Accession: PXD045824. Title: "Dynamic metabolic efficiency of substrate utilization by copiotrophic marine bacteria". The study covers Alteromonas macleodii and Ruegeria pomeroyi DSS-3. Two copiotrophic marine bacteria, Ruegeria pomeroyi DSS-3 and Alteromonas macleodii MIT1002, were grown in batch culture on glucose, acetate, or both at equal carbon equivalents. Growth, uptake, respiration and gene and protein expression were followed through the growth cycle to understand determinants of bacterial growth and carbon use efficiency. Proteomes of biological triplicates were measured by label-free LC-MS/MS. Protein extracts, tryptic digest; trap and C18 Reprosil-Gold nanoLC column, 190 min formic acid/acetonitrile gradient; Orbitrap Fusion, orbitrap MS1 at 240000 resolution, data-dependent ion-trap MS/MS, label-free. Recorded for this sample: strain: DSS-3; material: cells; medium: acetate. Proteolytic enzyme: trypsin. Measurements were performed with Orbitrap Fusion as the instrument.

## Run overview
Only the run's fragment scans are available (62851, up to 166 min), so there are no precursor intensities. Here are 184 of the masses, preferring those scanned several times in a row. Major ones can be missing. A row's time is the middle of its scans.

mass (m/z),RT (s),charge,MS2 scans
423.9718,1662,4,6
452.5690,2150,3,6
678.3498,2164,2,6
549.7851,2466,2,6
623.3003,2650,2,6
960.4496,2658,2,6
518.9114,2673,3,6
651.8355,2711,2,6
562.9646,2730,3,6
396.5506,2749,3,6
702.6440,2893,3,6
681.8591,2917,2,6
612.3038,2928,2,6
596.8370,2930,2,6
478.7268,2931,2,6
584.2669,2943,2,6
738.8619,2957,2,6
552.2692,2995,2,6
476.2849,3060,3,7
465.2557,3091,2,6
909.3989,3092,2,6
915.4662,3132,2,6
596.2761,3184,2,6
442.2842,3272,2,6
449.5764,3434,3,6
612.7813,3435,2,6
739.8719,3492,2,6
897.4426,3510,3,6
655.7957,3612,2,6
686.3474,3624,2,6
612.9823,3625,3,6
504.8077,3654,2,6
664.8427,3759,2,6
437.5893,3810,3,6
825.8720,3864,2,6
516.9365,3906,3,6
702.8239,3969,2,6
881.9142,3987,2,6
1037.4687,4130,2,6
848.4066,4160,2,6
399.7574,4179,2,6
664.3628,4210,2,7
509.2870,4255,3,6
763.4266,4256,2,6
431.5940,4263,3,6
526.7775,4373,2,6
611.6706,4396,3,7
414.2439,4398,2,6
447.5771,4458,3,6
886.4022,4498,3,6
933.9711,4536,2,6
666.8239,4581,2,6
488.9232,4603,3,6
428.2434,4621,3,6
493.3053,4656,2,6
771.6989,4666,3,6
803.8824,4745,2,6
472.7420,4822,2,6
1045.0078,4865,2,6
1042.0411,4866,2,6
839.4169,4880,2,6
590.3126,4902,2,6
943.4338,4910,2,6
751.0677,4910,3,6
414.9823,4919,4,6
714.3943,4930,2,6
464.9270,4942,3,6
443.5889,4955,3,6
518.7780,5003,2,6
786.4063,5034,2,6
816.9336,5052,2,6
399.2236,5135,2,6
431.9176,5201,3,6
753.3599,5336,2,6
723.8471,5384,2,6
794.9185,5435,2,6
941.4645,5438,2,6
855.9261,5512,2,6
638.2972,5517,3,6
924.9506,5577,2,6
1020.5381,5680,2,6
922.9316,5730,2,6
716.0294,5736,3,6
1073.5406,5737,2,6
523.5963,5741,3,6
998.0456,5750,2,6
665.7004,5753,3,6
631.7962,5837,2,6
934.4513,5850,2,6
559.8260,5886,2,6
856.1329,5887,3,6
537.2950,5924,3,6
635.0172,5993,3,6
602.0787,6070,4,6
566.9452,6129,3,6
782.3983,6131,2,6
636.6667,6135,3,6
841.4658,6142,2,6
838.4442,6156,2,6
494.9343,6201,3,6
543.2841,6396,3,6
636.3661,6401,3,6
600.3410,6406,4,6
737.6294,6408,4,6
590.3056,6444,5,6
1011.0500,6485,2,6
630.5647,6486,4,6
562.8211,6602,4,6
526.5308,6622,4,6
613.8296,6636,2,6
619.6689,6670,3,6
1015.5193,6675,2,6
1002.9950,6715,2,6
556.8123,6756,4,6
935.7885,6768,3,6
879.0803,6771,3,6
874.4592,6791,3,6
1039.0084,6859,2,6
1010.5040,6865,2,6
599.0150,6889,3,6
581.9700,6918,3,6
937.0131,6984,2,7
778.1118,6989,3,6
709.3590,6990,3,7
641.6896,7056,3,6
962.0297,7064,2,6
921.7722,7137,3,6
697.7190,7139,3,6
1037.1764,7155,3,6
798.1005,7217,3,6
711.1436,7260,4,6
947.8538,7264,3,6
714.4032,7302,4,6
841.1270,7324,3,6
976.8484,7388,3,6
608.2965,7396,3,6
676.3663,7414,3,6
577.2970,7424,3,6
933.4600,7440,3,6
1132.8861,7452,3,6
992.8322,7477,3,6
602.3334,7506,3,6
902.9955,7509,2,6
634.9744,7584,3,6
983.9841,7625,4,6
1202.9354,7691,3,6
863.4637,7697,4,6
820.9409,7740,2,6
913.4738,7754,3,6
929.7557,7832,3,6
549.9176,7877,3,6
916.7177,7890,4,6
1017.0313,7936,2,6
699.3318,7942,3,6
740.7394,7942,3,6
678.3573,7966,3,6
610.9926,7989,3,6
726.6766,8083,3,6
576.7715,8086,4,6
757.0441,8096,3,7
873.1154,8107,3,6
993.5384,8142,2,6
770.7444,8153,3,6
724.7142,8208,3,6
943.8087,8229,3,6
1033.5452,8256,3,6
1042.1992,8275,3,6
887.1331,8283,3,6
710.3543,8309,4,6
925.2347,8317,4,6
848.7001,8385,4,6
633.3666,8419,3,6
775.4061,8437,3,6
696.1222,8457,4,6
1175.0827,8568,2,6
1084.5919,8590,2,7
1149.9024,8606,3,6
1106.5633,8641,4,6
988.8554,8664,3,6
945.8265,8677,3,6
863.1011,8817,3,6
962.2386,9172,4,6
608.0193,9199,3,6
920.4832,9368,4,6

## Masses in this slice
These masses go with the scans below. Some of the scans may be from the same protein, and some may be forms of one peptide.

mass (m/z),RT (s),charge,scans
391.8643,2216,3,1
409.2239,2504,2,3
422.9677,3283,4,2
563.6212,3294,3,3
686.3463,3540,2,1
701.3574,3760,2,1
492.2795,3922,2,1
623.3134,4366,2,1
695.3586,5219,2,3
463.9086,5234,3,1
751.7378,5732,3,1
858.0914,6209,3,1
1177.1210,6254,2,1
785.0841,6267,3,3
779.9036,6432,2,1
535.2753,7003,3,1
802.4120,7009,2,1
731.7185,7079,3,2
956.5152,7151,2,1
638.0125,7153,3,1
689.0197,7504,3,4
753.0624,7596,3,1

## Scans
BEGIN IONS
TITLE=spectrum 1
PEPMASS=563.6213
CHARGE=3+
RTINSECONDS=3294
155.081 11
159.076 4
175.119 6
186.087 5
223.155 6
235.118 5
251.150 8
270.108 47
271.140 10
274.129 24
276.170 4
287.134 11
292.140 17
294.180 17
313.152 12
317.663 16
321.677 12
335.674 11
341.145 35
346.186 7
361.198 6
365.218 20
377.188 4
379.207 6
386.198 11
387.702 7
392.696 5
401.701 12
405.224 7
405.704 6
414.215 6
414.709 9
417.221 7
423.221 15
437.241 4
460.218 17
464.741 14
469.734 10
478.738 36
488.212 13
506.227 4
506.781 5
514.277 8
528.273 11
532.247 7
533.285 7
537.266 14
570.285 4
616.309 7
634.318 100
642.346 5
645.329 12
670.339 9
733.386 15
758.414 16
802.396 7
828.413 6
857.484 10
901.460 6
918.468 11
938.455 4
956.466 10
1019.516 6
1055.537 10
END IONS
Peak annotations:
  294.180 y2 +FK
  365.218 y3 +A
  537.266 y5 +GD
  634.318 y6 +P
  317.663 y6^2+
  733.386 y7 +V
  918.468 y9 +GQ
  1019.516 y10 +T
  155.081 b2 +GP
  292.140 b3 +H
  405.224 b4 +L
  533.285 b5 +Q
  670.339 b6 +H
  335.674 b6^2+
  386.198 b7^2+ +T
  828.413 b8 +G
  414.709 b8^2+
  956.466 b9 +Q
  478.738 b9^2+
  1055.537 b10 +V
  528.273 b10^2+
  276.170 y2-18
  616.309 y6-18
  274.129 b3-18
  405.704 b8-18^2+
  938.455 b9-18
  469.734 b9-18^2+
  642.346 a6
  159.076 int(TG)
  186.087 int(GQ)
  223.155 int(HL-28)
  235.118 int(PH)
  251.150 int(HL)
  270.108 int(PGD)
  287.134 int(TGQ)
  341.145 int(PGDA)
  379.207 int(HLQ)
  488.212 int(PGDAF)
Peptide: GPHLQHTGQVPGDAFK - 0.99
Further peaks fit a co-eluting peptide: AAQVLLDNGAR, charge 2, m/z 564.31; its peaks: y1 175.119, b3 271.140, y4 417.221, y5 532.247, y6 645.329, y7 758.414, y8 857.484

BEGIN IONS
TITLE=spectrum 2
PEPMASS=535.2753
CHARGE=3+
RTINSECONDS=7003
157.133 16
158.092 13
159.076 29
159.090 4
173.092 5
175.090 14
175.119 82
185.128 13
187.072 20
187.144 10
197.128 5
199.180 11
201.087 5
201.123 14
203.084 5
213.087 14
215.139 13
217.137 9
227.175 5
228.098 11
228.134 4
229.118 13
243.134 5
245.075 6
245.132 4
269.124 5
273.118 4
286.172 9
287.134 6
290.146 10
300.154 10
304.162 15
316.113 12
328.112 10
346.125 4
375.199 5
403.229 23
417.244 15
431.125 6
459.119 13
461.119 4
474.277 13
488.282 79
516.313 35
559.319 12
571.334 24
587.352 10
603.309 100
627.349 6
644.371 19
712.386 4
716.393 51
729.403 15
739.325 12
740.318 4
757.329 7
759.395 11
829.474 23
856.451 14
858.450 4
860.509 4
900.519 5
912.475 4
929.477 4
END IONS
Peak annotations:
  175.119 y1 +R
  304.162 y2 +E
  417.244 y3 +L
  488.282 y4 +A
  603.309 y5 +D
  716.393 y6 +L
  829.474 y7 +L
  900.519 y8 +A
  158.092 y1-17
  287.134 y2-17
  228.098 b3-18
  757.329 b8-18
  157.133 int(AL-28)
  159.076 int(DA-28)
  173.092 int(TA)
  185.128 int(AL)
  187.072 int(DA)
  187.144 int(TI-28)
  197.128 int(TI-18)
  199.180 int(LL-28)
  201.123 int(ID-28)
  215.139 int(TI)
  227.175 int(LL)
  229.118 int(ID)
  243.134 int(LE)
  245.075 int(DE)
  300.154 int(LDA)
  328.112 int(DET-18)
  346.125 int(DET)
Peptide: GSTIDETALLDALER - 0.99

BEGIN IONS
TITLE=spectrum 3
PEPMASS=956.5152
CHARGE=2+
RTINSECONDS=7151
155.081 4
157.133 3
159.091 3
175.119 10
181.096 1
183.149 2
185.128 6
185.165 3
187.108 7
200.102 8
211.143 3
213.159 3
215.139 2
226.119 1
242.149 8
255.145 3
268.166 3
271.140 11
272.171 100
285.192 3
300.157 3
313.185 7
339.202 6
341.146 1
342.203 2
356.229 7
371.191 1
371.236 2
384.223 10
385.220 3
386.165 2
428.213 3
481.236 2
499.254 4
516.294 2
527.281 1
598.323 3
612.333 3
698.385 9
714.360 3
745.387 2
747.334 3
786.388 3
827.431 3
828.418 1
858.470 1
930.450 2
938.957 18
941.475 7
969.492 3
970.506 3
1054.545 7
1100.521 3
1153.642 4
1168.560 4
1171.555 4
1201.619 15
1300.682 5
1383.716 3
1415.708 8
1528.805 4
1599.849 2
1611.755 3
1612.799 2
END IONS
Peak annotations:
  175.119 y1 +R
  272.171 y2 +P
  698.385 y6
  827.431 y7 +E
  941.475 y8 +N
  1054.545 y9 +L
  1201.619 y10 +F
  1300.682 y11 +V
  1415.708 y12 +D
  1528.805 y13 +L
  1599.849 y14 +A
  185.128 b2 +IA
  242.149 b3 +G
  313.185 b4 +A
  384.223 b5 +A
  612.333 b7 +LD
  858.470 b9 +VF
  255.145 y2-17
  157.133 a2
  285.192 a4
  356.229 a5
  200.102 int(AGA)
  215.139 int(TI)
  271.140 int(AGAA)
  300.157 int(ALD)
  341.146 int(NEP)
  371.191 int(AALD)
Peptide: IAGAALDVFLNEPTIDPR - 0.99

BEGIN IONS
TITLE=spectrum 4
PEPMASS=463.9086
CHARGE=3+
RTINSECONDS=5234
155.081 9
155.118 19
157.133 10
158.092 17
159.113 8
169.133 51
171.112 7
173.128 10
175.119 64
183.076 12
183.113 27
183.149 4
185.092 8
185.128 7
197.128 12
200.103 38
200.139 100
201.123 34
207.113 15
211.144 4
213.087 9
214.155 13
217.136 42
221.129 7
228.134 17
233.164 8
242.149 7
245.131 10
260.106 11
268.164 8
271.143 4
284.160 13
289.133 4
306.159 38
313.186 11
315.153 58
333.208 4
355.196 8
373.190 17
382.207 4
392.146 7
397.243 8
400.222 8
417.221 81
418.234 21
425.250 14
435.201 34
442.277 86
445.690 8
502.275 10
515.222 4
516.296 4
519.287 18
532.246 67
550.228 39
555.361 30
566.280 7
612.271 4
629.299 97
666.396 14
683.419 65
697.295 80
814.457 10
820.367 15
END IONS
Peak annotations:
  175.119 y1 +R
  417.221 y4 +GNA
  532.246 y5 +D
  629.299 y6 +P
  315.153 y6^2+
  200.103 b2 +AQ
  313.186 b3 +I
  400.222 b4 +S
  158.092 y1-17
  515.222 y5-17
  612.271 y6-17
  183.076 b2-17
  382.207 b4-18
Peptide: AQISLTFPDGNAR - 0.99

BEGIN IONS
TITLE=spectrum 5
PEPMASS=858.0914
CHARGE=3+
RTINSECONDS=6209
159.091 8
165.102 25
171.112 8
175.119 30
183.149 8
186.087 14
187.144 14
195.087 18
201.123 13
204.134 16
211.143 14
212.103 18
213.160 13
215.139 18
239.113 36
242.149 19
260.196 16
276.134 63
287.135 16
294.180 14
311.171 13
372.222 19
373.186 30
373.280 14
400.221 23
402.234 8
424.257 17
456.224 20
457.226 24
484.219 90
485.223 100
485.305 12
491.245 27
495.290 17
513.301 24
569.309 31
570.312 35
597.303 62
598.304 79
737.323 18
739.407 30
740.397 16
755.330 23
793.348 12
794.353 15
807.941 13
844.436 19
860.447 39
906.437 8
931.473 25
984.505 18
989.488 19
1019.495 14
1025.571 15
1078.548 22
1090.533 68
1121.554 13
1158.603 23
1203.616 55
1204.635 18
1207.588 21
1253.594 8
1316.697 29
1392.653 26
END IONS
Peak annotations: no ion series assigned
Peptide: none found

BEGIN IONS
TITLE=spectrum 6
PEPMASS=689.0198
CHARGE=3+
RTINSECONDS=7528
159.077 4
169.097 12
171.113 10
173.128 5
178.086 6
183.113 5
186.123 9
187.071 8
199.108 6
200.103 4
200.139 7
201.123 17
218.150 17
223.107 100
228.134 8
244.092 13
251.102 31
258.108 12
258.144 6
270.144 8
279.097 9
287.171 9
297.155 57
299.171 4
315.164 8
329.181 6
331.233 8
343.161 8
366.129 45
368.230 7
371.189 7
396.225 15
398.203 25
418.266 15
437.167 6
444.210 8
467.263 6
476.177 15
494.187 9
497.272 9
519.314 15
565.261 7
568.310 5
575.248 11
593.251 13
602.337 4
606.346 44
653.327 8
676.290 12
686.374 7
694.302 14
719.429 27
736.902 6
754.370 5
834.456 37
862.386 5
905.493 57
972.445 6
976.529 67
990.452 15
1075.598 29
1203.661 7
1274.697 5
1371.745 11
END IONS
Peak annotations:
  218.150 y2 +AK
  331.233 y3 +L
  418.266 y4 +S
  519.314 y5 +T
  606.346 y6 +S
  719.429 y7 +I
  834.456 y8 +D
  905.493 y9 +A
  976.529 y10 +A
  1075.598 y11 +V
  1203.661 y12 +Q
  602.337 y12^2+
  1274.697 y13 +A
  1371.745 y14 +P
  686.374 y14^2+
  736.902 y15^2+ +T
  251.102 b2 +SY
  366.129 b3 +D
  437.167 b4 +A
  494.187 b5 +G
  593.251 b6 +V
  694.302 b7 +T
  862.386 b9 +PA
  990.452 b10 +Q
  200.139 y2-18
  201.123 y2-17
  476.177 b5-18
  575.248 b6-18
  676.290 b7-18
  972.445 b10-18
  223.107 a2
  565.261 a6
  159.077 int(DA-28)
  169.097 int(PA)
  171.113 int(VA)
  187.071 int(DA)
  199.108 int(TP)
  200.103 int(AQ)
  228.134 int(QV)
  244.092 int(DAG)
  258.108 int(AAD)
  258.144 int(GVT)
  270.144 int(TPA)
  279.097 int(YD)
  297.155 int(PAQ)
  299.171 int(AQV)
  329.181 int(AGVT)
  343.161 int(DAGV)
  371.189 int(AADI)
  396.225 int(PAQV)
  398.203 int(TPAQ)
  467.263 int(PAQVA)
Peptide: SYDAGVTPAQVAADISTSLAK - 0.99

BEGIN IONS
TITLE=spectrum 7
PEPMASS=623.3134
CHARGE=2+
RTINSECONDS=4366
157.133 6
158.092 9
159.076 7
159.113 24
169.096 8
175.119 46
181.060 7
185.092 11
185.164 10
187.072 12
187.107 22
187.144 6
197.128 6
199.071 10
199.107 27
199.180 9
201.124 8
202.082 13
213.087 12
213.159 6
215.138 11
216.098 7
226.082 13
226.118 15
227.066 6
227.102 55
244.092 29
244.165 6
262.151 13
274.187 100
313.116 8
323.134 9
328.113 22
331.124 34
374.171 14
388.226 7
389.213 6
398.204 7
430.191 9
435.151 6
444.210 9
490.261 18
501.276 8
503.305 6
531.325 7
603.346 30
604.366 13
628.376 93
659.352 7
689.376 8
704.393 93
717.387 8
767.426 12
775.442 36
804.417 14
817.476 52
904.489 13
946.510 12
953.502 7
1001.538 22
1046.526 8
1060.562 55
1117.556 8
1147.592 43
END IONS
Peak annotations:
  175.119 y1 +R
  531.325 y5
  628.376 y6 +P
  775.442 y7 +F
  388.226 y7^2+
  904.489 y8 +E
  1001.538 y9 +P
  501.276 y9^2+
  244.092 b2 +EN
  158.092 y1-17
  226.082 b2-18
  227.066 b2-17
  323.134 b3-18
  216.098 a2
  374.171 int(PEF)
Peptide: ENPEFPAATIR picked at isotope +1 - 0.85
Further peaks fit a co-eluting peptide: VSGGEITLTDVR, charge 2, m/z 623.84; its peaks: b2 187.107, y2 274.187, y3 389.213, b5 430.191, y4 490.261, y5 603.346, y6 704.393, y7 817.476, y10 1060.562, y11 1147.592

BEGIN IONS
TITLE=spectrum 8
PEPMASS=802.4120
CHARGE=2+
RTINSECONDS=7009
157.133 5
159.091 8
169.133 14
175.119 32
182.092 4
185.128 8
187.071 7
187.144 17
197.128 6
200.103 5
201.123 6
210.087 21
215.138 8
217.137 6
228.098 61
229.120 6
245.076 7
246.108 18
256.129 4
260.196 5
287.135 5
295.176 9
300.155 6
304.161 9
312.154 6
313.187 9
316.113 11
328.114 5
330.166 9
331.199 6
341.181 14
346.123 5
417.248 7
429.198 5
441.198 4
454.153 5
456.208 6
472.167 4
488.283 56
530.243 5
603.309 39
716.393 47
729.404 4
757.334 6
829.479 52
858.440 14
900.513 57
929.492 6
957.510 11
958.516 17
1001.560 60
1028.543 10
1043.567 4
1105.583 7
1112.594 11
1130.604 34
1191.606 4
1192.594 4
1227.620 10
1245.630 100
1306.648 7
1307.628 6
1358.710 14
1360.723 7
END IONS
Same neutral mass as scan 2, in a different charge state and at about the same time. Recurring here: scan 2's y1, y2, y3, y4, y5, y6, y7 and y8.
Peak annotations:
  175.119 y1 +R
  304.161 y2 +E
  417.248 y3 +L
  488.283 y4 +A
  603.309 y5 +D
  716.393 y6 +L
  829.479 y7 +L
  900.513 y8 +A
  1001.560 y9 +T
  1130.604 y10 +E
  1245.630 y11 +D
  1358.710 y12 +I
  246.108 b3 +GST
  287.135 y2-17
  1112.594 y10-18
  1227.620 y11-18
  228.098 b3-18
  341.181 b4-18
  456.208 b5-18
  757.334 b8-18
  157.133 int(AL-28)
  185.128 int(AL)
  187.144 int(TI-28)
  197.128 int(TI-18)
  201.123 int(ID-28)
  215.138 int(TI)
  229.120 int(ID)
  245.076 int(DE)
  300.155 int(LDA)
  312.154 int(TID-18)
  328.114 int(DET-18)
  330.166 int(TID)
  346.123 int(DET)
Peptide: GSTIDETALLDALER - 0.99
Further peaks fit a co-eluting peptide: DAEIMLAEGTPLWR, charge 2, m/z 801.40; its peaks: b2 187.071, b3 316.113, b4 429.198, y6 729.404, y7 858.440

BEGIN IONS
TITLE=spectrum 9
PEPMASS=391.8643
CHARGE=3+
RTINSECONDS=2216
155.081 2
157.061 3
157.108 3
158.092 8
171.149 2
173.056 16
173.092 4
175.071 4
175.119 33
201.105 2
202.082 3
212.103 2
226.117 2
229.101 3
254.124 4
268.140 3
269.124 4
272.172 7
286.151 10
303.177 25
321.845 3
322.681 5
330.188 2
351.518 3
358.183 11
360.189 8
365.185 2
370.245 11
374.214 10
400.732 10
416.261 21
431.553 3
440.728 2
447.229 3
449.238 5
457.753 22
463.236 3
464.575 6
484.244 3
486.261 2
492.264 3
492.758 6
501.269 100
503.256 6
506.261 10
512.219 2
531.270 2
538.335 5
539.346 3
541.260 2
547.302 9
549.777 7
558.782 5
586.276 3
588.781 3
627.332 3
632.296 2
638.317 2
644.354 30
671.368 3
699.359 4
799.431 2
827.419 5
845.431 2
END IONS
Peak annotations:
  175.119 y1 +R
  303.177 y2 +Q
  416.261 y3 +L
  547.302 y4 +M
  644.354 y5 +P
  322.681 y5^2+
  400.732 y6^2+ +R
  457.753 y7^2+ +N
  501.269 y8^2+ +S
  558.782 y9^2+ +D
  173.056 b2 +GD
  157.108 y1-18
  158.092 y1-17
  286.151 y2-17
  627.332 y5-17
  449.238 y7-17^2+
  492.264 y8-18^2+
  492.758 y8-17^2+
  549.777 y9-18^2+
  512.219 b5-18
  201.105 int(PM-28)
  202.082 int(SN)
  229.101 int(PM)
  358.183 int(SNR)
Peptide: GDSNRPMLQR - 0.99
Further peaks fit a co-eluting peptide: KLGAPAEEAGAR, charge 3, m/z 390.55; its peaks: b4 370.245, y4 374.214, y5 503.256, b6 538.335, y6 632.296

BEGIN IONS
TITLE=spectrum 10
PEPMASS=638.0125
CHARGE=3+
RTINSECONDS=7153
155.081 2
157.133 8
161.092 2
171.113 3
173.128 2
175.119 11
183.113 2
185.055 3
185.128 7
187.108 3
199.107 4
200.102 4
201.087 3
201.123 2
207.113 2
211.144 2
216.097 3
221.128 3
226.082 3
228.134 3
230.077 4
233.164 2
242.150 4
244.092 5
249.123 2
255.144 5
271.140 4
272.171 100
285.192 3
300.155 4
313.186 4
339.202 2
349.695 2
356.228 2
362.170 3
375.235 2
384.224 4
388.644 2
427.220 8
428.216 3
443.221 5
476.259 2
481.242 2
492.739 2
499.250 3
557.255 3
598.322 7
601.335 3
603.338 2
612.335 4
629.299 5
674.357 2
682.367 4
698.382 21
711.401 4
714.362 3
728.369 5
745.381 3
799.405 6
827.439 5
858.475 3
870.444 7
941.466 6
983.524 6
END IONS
The same neutral mass as scan 3, at another charge and at about the same time. Shared peaks include that scan's b4, b5, b7, b9, y1, y2, y6 and y8.
Peak annotations:
  175.119 y1 +R
  272.171 y2 +P
  601.335 y5 +TID
  698.382 y6 +P
  349.695 y6^2+
  941.466 y8 +NE
  185.128 b2 +IA
  242.150 b3 +G
  313.186 b4 +A
  384.224 b5 +A
  612.335 b7 +LD
  711.401 b8 +V
  858.475 b9 +F
  255.144 y2-17
  157.133 a2
  285.192 a4
  356.228 a5
  171.113 int(PT-28)
  199.107 int(PT)
  200.102 int(AGA)
  216.097 int(NE-28)
  226.082 int(NE-18)
  228.134 int(LN)
  244.092 int(NE)
  271.140 int(AGAA)
  300.155 int(ALD)
  362.170 int(DVF)
  427.220 int(PTID)
Peptide: IAGAALDVFLNEPTIDPR - 0.98

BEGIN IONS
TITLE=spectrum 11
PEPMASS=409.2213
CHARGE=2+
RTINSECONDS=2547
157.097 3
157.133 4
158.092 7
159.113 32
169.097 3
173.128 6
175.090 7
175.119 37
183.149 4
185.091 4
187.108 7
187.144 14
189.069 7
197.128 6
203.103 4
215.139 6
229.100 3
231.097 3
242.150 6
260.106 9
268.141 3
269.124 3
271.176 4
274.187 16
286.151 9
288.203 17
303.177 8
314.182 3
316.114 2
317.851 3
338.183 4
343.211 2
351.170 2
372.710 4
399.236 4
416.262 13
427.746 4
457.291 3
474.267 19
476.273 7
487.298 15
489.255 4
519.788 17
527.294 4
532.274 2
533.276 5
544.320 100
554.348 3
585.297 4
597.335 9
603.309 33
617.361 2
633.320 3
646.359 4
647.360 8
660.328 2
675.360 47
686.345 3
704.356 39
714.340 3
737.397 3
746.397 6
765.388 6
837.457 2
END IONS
Peak annotations:
  175.119 y1 +R
  303.177 y2 +Q
  416.262 y3 +L
  487.298 y4 +A
  544.320 y5 +G
  675.360 y6 +M
  338.183 y6^2+
  746.397 y7 +A
  158.092 y1-17
  286.151 y2-17
  399.236 y3-17
  527.294 y5-17
  189.069 int(MG)
  242.150 int(LQ)
  260.106 int(AMG)
Peptide: AAMGALQR - 0.99

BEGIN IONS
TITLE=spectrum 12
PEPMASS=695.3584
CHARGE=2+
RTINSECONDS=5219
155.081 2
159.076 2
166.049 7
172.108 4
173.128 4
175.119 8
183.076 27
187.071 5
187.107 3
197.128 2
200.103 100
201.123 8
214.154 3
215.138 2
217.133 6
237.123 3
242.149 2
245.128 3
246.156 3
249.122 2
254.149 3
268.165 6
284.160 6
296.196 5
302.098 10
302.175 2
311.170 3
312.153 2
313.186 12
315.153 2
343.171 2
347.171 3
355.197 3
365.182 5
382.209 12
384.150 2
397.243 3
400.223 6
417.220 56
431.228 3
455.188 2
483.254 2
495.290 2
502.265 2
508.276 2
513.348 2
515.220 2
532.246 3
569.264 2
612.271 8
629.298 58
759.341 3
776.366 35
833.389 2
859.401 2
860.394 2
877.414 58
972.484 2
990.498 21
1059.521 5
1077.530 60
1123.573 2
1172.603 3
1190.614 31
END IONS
Same neutral mass as scan 4, at another charge and at about the same time. The peaks in common include that scan's b2, b3, b4, y1, y4, y5, y6 and y6^2+.
Peak annotations:
  175.119 y1 +R
  246.156 y2 +A
  417.220 y4 +GN
  532.246 y5 +D
  629.298 y6 +P
  315.153 y6^2+
  776.366 y7 +F
  877.414 y8 +T
  990.498 y9 +L
  1077.530 y10 +S
  1190.614 y11 +I
  200.103 b2 +AQ
  313.186 b3 +I
  400.223 b4 +S
  343.171 y3-17
  515.220 y5-17
  612.271 y6-17
  759.341 y7-17
  859.401 y8-18
  860.394 y8-17
  972.484 y9-18
  1059.521 y10-18
  1172.603 y11-18
  183.076 b2-17
  382.209 b4-18
  495.290 b5-18
  172.108 a2
  173.128 int(IS-28)
  197.128 int(LT-18)
  201.123 int(IS)
  214.154 int(QI-28)
  215.138 int(LT)
  217.133 int(FP-28)
  242.149 int(QI)
  245.128 int(FP)
  249.122 int(TF)
  384.150 int(PDGN)
  455.188 int(PDGNA)
Peptide: AQISLTFPDGNAR - 0.99

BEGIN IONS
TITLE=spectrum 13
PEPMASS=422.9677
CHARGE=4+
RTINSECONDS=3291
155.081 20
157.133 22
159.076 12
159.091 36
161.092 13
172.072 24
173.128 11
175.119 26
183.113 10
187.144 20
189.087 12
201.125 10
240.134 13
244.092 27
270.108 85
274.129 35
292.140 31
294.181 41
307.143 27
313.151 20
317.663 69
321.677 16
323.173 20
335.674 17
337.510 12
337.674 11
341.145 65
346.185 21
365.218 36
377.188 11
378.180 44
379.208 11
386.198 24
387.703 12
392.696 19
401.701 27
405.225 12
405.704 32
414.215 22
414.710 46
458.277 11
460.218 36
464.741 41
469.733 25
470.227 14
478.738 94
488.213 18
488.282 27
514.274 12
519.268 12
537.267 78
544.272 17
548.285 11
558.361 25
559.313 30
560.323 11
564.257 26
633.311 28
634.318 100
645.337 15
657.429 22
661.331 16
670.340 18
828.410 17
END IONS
The same neutral mass as scan 1, at another charge and at about the same time. Shared peaks include scan 1's b8, b8^2+, b9^2+, y2, y3, y5, y6 and y6^2+.
Peak annotations:
  294.181 y2 +FK
  365.218 y3 +A
  183.113 y3^2+
  537.267 y5 +GD
  634.318 y6 +P
  317.663 y6^2+
  155.081 b2 +GP
  292.140 b3 +H
  405.225 b4 +L
  670.340 b6 +QH
  335.674 b6^2+
  386.198 b7^2+ +T
  828.410 b8 +G
  414.710 b8^2+
  478.738 b9^2+ +Q
  274.129 b3-18
  405.704 b8-18^2+
  469.733 b9-18^2+
  470.227 b9-17^2+
  519.268 b10-18^2+
  159.076 int(TG)
  244.092 int(GDA)
  270.108 int(PGD)
  341.145 int(PGDA)
  379.208 int(HLQ)
  488.213 int(PGDAF)
Peptide: GPHLQHTGQVPGDAFK - 0.99

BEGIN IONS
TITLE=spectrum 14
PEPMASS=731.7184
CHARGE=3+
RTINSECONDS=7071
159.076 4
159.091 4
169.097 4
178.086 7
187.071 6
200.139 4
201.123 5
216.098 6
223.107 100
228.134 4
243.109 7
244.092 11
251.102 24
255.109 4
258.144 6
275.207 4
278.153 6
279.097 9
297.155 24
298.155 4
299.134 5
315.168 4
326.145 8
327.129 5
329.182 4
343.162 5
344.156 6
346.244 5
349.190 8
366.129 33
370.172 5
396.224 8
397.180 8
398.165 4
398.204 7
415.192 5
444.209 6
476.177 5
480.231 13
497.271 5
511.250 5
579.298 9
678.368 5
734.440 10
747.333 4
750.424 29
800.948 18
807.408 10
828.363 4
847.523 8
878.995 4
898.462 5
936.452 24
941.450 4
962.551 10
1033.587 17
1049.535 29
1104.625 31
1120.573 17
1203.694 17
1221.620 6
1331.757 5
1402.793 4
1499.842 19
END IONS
Relative to scan 6, this peptide measures about 128.10 Da heavier. The peaks in common include scan 6's b2 and b3. Moved by the same mass: scan 6's y2 to 346.244 (y3 here), y6 to 734.440 (y7 here), y7 to 847.523 (y8 here), y8 to 962.551 (y9 here), y9 to 1033.587 (y10 here).
Peak annotations:
  275.207 y2 +KK
  346.244 y3 +A
  734.440 y7
  847.523 y8 +I
  962.551 y9 +D
  1033.587 y10 +A
  1104.625 y11 +A
  1203.694 y12 +V
  1331.757 y13 +Q
  1402.793 y14 +A
  1499.842 y15 +P
  750.424 y15^2+
  800.948 y16^2+ +T
  878.995 y18^2+ +GV
  251.102 b2 +SY
  366.129 b3 +D
  476.177 b5-18
  223.107 a2
  159.076 int(DA-28)
  169.097 int(PA)
  187.071 int(DA)
  200.139 int(AK)
  201.123 int(VT)
  228.134 int(QV)
  244.092 int(DAG)
  258.144 int(GVT)
  279.097 int(YD)
  297.155 int(PAQ)
  329.182 int(AGVT)
  343.162 int(DAGV)
  396.224 int(PAQV)
  398.204 int(TPAQ)
Peptide: SYDAGVTPAQVAADISTSLAKK - 0.99

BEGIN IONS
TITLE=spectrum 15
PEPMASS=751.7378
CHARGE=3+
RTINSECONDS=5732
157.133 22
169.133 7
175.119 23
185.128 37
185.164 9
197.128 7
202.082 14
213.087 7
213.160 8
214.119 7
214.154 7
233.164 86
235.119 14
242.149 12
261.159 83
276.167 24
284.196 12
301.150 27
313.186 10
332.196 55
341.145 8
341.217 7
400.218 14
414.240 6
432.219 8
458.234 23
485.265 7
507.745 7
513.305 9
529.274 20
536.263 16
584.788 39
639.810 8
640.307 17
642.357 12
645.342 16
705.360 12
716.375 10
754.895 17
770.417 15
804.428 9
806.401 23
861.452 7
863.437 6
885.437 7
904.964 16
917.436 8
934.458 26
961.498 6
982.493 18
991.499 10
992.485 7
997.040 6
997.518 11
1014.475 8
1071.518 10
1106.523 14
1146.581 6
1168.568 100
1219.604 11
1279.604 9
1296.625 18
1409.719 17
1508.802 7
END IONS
Peak annotations:
  175.119 y1 +R
  276.167 y2 +T
  806.401 y8
  934.458 y9 +Q
  1071.518 y10 +H
  536.263 y10^2+
  1168.568 y11 +P
  584.788 y11^2+
  1296.625 y12 +Q
  1409.719 y13 +L
  705.360 y13^2+
  754.895 y14^2+ +V
  804.428 y15^2+ +V
  861.452 y16^2+ +N
  904.964 y17^2+ +S
  261.159 b2 +FL
  332.196 b3 +A
  917.436 y9-17
  1279.604 y12-17
  639.810 y12-18^2+
  640.307 y12-17^2+
  233.164 a2
  157.133 int(LA-28)
  185.128 int(LA)
  185.164 int(VL-28)
  202.082 int(SN)
  213.160 int(VL)
  214.119 int(NV)
  235.119 int(PH)
  301.150 int(SNV)
  313.186 int(NVV)
  341.217 int(VLQ)
  400.218 int(SNVV)
Peptide: FLALSNVVLQPHQGSGTVETR - 0.99
Further peaks fit a co-eluting peptide: GALNDTTLAPMLER, charge 2, m/z 751.39; its peaks: b3 242.149, y5 645.342, y6 716.375, y10 1146.581

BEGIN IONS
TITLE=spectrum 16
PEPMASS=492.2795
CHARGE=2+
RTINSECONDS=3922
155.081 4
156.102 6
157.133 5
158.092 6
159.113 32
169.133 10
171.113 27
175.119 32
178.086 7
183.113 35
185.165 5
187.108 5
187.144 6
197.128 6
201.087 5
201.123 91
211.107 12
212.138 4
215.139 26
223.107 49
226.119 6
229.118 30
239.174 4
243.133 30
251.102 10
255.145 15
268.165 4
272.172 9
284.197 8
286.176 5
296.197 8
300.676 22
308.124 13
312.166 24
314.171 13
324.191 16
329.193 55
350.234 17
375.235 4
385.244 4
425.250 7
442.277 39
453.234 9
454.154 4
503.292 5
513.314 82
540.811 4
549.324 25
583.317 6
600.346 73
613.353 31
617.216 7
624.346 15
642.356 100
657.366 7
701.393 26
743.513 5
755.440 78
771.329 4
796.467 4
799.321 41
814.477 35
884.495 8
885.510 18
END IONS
Peak annotations:
  175.119 y1 +R
  272.172 y2 +P
  329.193 y3 +G
  442.277 y4 +L
  513.314 y5 +A
  642.356 y6 +E
  755.440 y7 +I
  229.118 b2 +EV
  158.092 y1-17
  255.145 y2-17
  312.166 y3-17
  425.250 y4-17
  624.346 y6-18
  211.107 b2-18
  324.191 b3-18
  453.234 b4-18
  201.123 a2
  155.081 int(GP)
  201.087 int(EA)
  215.139 int(IE-28)
  243.133 int(IE)
  268.165 int(LGP)
  314.171 int(IEA)
Peptide: EVIEALGPR - 0.99
Further peaks fit a co-eluting peptide: VALTPQSLR, charge 2, m/z 492.80; its peaks: b2 171.113, b3 284.197, y3 375.235, b4 385.244, y4 503.292, y5 600.346, y6 701.393, y7 814.477, y8 885.510

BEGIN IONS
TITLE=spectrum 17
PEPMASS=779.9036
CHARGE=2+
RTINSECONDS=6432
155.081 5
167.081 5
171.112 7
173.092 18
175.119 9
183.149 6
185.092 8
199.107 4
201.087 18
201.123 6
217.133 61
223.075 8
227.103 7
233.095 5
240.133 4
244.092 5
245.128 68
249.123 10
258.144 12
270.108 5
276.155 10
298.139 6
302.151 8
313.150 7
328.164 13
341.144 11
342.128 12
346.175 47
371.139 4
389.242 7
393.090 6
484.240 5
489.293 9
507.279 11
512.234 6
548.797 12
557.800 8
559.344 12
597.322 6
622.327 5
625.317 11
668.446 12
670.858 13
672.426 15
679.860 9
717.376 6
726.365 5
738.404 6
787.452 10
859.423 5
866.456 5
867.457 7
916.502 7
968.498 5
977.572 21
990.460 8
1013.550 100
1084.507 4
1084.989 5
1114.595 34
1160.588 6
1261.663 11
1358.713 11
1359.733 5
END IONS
Peak annotations:
  276.155 y2 +EK
  389.242 y3 +I
  559.344 y5 +GL
  672.426 y6 +L
  787.452 y7 +D
  916.502 y8 +E
  1013.550 y9 +P
  507.279 y9^2+
  1114.595 y10 +T
  557.800 y10^2+
  1261.663 y11 +F
  1358.713 y12 +P
  679.860 y12^2+
  201.087 b2 +AE
  298.139 b3 +P
  258.144 y2-18
  548.797 y10-18^2+
  622.327 y11-18^2+
  670.858 y12-18^2+
  173.092 a2
  171.112 int(LG)
  199.107 int(TP)
  217.133 int(PF-28)
  227.103 int(EP)
  245.128 int(PF)
  249.123 int(FT)
  328.164 int(PFT-18)
  342.128 int(PED)
  346.175 int(PFT)
  512.234 int(PEDLG)
  625.317 int(PEDLGL)
Peptide: AEPFTPEDLGLIEK - 0.99

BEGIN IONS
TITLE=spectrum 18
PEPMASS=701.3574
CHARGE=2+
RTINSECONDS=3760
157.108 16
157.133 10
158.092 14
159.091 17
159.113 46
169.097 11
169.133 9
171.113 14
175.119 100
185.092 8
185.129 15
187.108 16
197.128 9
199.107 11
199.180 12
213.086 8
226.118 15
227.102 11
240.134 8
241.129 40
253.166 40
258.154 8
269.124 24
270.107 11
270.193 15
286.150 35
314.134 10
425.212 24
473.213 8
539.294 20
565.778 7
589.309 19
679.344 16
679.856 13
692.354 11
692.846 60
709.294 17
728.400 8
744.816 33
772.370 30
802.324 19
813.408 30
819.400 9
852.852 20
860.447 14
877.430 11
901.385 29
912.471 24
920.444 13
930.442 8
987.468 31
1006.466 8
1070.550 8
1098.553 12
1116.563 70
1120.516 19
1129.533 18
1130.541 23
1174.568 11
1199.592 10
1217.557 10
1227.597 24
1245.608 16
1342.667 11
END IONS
Peak annotations:
  175.119 y1 +R
  589.309 y4 +VWE
  819.400 y6 +TE
  920.444 y7 +T
  1116.563 y9 +PV
  1245.608 y10 +E
  286.150 b2 +RE
  813.408 b7
  912.471 b8 +V
  1098.553 b9 +W
  1227.597 b10 +E
  157.108 y1-18
  158.092 y1-17
  473.213 y3-17
  269.124 b2-17
  258.154 a2
  692.354 p-18^2+
  692.846 p-17^2+
  159.091 imm W
Peptide: REPVTTEVWER - 0.99
Further peaks fit a co-eluting peptide: LATEGGTPQEWGR, charge 2, m/z 701.34; its peaks: b2 185.129, y6 772.370, y8 930.442, y9 987.468, y11 1217.557

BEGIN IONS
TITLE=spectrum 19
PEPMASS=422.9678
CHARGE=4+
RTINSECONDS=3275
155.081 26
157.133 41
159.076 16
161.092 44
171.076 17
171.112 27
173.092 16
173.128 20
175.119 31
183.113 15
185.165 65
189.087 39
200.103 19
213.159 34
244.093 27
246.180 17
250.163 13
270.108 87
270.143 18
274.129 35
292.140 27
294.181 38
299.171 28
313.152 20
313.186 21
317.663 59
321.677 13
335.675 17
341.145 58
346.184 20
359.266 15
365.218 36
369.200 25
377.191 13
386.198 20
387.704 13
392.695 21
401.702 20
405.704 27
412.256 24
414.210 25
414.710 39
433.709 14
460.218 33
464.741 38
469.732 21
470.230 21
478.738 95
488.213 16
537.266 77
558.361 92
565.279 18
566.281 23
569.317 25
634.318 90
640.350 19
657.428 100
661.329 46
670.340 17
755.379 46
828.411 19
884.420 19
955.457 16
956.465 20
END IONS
The same neutral mass as scan 1, in a different charge state and at about the same time. Recurring here: scan 1's b8^2+, b9, b9^2+, y2, y3, y5, y6 and y6^2+.
Peak annotations:
  294.181 y2 +FK
  365.218 y3 +A
  183.113 y3^2+
  537.266 y5 +GD
  634.318 y6 +P
  317.663 y6^2+
  155.081 b2 +GP
  292.140 b3 +H
  670.340 b6 +LQH
  335.675 b6^2+
  386.198 b7^2+ +T
  828.411 b8 +G
  414.710 b8^2+
  956.465 b9 +Q
  478.738 b9^2+
  274.129 b3-18
  377.191 b7-18^2+
  405.704 b8-18^2+
  469.732 b9-18^2+
  470.230 b9-17^2+
  244.093 int(GDA)
  270.108 int(PGD)
  341.145 int(PGDA)
  488.213 int(PGDAF)
Peptide: GPHLQHTGQVPGDAFK - 0.99

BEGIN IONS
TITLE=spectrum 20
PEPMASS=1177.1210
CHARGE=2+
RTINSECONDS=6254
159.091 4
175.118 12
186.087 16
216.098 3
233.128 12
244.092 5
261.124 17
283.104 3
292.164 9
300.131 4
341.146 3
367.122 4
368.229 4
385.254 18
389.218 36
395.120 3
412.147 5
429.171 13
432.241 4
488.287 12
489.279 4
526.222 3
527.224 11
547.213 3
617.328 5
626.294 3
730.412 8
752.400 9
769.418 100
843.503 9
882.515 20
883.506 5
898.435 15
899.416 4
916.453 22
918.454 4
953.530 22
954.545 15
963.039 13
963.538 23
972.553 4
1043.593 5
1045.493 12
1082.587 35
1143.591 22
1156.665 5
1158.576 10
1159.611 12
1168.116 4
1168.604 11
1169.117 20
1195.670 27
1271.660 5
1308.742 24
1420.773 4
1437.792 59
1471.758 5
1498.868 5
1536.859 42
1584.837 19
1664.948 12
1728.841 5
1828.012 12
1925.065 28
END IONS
Peak annotations:
  175.118 y1 +R
  385.254 y3 +PI
  769.418 y7
  882.515 y8 +I
  953.530 y9 +A
  1082.587 y10 +E
  1195.670 y11 +I
  1308.742 y12 +L
  1437.792 y13 +E
  1536.859 y14 +V
  1664.948 y15 +K
  1828.012 y16 +Y
  1925.065 y17 +P
  963.039 y17^2+
  186.087 b2 +AN
  300.131 b3 +N
  429.171 b4 +E
  526.222 b5 +P
  916.453 b8 +YKV
  1045.493 b9 +E
  1158.576 b10 +L
  1271.660 b11 +I
  1471.758 b13 +EA
  1584.837 b14 +I
  368.229 y3-17
  752.400 y7-17
  1420.773 y13-17
  283.104 b3-17
  412.147 b4-17
  898.435 b8-18
  899.416 b8-17
  1168.116 p-18^2+
  1168.604 p-17^2+
  216.098 int(NE-28)
  233.128 int(PY-28)
  244.092 int(NE)
  261.124 int(PY)
  292.164 int(YK)
  341.146 int(NEP)
  389.218 int(PYK)
  488.287 int(PYKV)
  617.328 int(PYKVE)
  730.412 int(PYKVEL)
  963.538 y17^2+ M+1
Peptide: ANNEPYKVELIEAIPGTEPIR - 0.99
Further peaks fit a co-eluting peptide: NPWEVFAETHPEGTVVEGEVK, charge 2, m/z 1177.57; its peaks: b4 527.224, b5 626.294, y11 1143.591, y16 1728.841

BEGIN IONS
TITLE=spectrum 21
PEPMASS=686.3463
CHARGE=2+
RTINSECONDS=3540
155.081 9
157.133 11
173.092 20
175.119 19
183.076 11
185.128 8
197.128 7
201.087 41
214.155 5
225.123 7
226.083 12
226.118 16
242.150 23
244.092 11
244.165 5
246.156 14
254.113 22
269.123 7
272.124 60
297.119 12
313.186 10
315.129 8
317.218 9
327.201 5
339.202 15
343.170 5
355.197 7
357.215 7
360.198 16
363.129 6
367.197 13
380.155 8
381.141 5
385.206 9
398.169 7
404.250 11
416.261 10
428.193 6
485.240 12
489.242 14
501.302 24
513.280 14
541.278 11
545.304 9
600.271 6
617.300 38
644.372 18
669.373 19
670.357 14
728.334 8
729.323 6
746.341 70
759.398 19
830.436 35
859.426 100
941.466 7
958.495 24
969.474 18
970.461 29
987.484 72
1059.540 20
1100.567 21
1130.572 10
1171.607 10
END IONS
Peak annotations:
  175.119 y1 +R
  246.156 y2 +A
  360.198 y3 +N
  489.242 y4 +E
  617.300 y5 +Q
  746.341 y6 +E
  859.426 y7 +L
  987.484 y8 +Q
  1100.567 y9 +L
  1171.607 y10 +A
  201.087 b2 +EA
  272.124 b3 +A
  385.206 b4 +L
  343.170 y3-17
  600.271 y5-17
  728.334 y6-18
  969.474 y8-18
  970.461 y8-17
  485.240 y8-18^2+
  183.076 b2-18
  254.113 b3-18
  367.197 b4-18
  173.092 a2
  357.215 a4
  157.133 int(AL-28)
  185.128 int(AL)
  214.155 int(LQ-28)
  242.150 int(LQ)
  313.186 int(ALQ)
Peptide: EAALQLEQENAR - 0.99
Further peaks fit a co-eluting peptide: ENATQADVEAVAR, charge 2, m/z 687.34; its peaks: b2 244.092, b3 315.129, y4 416.261, y5 545.304, y6 644.372, y7 759.398, y8 830.436, y9 958.495, y10 1059.540, y11 1130.572

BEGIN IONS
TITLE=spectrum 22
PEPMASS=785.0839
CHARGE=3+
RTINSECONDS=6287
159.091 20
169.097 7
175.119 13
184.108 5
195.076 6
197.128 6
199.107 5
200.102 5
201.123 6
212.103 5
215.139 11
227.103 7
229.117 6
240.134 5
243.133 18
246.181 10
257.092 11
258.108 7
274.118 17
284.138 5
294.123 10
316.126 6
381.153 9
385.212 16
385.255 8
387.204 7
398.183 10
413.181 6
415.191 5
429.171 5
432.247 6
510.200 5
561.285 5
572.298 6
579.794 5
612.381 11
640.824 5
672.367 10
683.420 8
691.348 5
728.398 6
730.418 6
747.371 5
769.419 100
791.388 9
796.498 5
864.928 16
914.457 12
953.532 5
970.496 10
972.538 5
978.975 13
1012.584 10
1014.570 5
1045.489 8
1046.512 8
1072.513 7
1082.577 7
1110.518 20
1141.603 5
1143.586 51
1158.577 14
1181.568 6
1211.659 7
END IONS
Same neutral mass as scan 20, in a different charge state. Recurring here: scan 20's b4, b9, b10, y1, y3, y7, y9 and y10.
Peak annotations:
  175.119 y1 +R
  385.255 y3 +PI
  672.367 y6 +GTE
  769.419 y7 +P
  385.212 y7^2+
  953.532 y9 +AI
  1082.577 y10 +E
  1141.603 y20^2+
  429.171 b4
  1045.489 b9
  1158.577 b10 +L
  579.794 b10^2+
Peptide: ANNEPYKVELIEAIPGTEPIR - 0.99
Further peaks fit a co-eluting peptide: NPWEVFAETHPEGTVVEGEVK, charge 3, m/z 785.38; its peaks: b2 212.103, y2 246.181, b3 398.183, y4 432.247, y5 561.285, y11 1143.586

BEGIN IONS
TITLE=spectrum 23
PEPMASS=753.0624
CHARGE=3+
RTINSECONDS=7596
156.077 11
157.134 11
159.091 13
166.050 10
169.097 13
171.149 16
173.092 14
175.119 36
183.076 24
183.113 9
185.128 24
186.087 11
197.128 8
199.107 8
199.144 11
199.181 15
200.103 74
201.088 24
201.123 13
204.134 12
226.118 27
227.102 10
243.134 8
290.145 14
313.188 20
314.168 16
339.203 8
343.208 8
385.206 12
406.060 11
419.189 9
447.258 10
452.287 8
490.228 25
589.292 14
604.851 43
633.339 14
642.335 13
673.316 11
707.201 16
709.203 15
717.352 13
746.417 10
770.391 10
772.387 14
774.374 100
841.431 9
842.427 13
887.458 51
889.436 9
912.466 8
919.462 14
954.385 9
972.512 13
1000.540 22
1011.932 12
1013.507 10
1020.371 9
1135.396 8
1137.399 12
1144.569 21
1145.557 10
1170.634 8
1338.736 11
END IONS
Peak annotations:
  175.119 y1 +R
  290.145 y2 +D
  419.189 y3 +E
  490.228 y4 +A
  589.292 y5 +V
  717.352 y6 +Q
  774.374 y7 +G
  887.458 y8 +I
  1000.540 y9 +L
  1170.634 y11 +GL
  1338.736 y13 +PA
  199.144 b2 +VV
  673.316 b8
  772.387 b9 +V
  919.462 b10 +F
  1144.569 b13 +PAG
  171.149 a2
  226.118 int(PAG)
  339.203 int(PAGL)
  452.287 int(PAGLL)
Peptide: VVTSGDGGVFPAGLLIGQVAEDR - 0.99

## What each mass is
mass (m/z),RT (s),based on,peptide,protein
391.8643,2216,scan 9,GDSNRPMLQR,thrS
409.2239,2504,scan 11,AAMGALQR,D-isomer specific 2-hydroxyacid dehydrogenase family protein (Q5LQR6)
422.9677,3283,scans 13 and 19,GPHLQHTGQVPGDAFK,thrS
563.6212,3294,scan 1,GPHLQHTGQVPGDAFK,thrS
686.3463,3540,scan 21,EAALQLEQENAR,mreC
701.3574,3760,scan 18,REPVTTEVWER,thrS
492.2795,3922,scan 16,EVIEALGPR,D-isomer specific 2-hydroxyacid dehydrogenase family protein (Q5LQR6)
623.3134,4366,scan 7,ENPEFPAATIR picked at isotope +1,-
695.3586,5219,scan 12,AQISLTFPDGNAR,thrS
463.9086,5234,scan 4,AQISLTFPDGNAR,thrS
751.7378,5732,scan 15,FLALSNVVLQPHQGSGTVETR,D-isomer specific 2-hydroxyacid dehydrogenase family protein (Q5LQR6)
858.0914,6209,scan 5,unknown,-
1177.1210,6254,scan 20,ANNEPYKVELIEAIPGTEPIR,thrS
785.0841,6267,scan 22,ANNEPYKVELIEAIPGTEPIR,thrS
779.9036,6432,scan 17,AEPFTPEDLGLIEK,thrS
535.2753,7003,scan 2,GSTIDETALLDALER,D-isomer specific 2-hydroxyacid dehydrogenase family protein (Q5LQR6)
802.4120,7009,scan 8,GSTIDETALLDALER,D-isomer specific 2-hydroxyacid dehydrogenase family protein (Q5LQR6)
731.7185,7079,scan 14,SYDAGVTPAQVAADISTSLAKK,thrS
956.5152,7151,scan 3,IAGAALDVFLNEPTIDPR,D-isomer specific 2-hydroxyacid dehydrogenase family protein (Q5LQR6)
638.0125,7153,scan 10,IAGAALDVFLNEPTIDPR,D-isomer specific 2-hydroxyacid dehydrogenase family protein (Q5LQR6)
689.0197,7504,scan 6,SYDAGVTPAQVAADISTSLAK,thrS
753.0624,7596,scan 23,VVTSGDGGVFPAGLLIGQVAEDR,mreC

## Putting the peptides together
- Scans 1, 4, 6, 9, 12, 13, 14, 17, 18, 19, 20 and 22: 8 peptides of Threonine--tRNA ligase (thrS, Q5LTX8). These scans cover residues 2-36, 112-125, 134-144, 153-173, 186-201 and 212-221 of its 648 residues.
- Scans 2, 3, 8, 10, 11, 15 and 16: 5 peptides of D-isomer specific 2-hydroxyacid dehydrogenase family protein (SPO2422, Q5LQR6). These scans cover residues 214-222, 231-245 and 248-294 of its 313 residues.
- Scans 21 and 23: 2 peptides of Cell shape-determining protein MreC (mreC, Q5LWC3). These scans cover residues 104-115 and 231-253 of its 311 residues.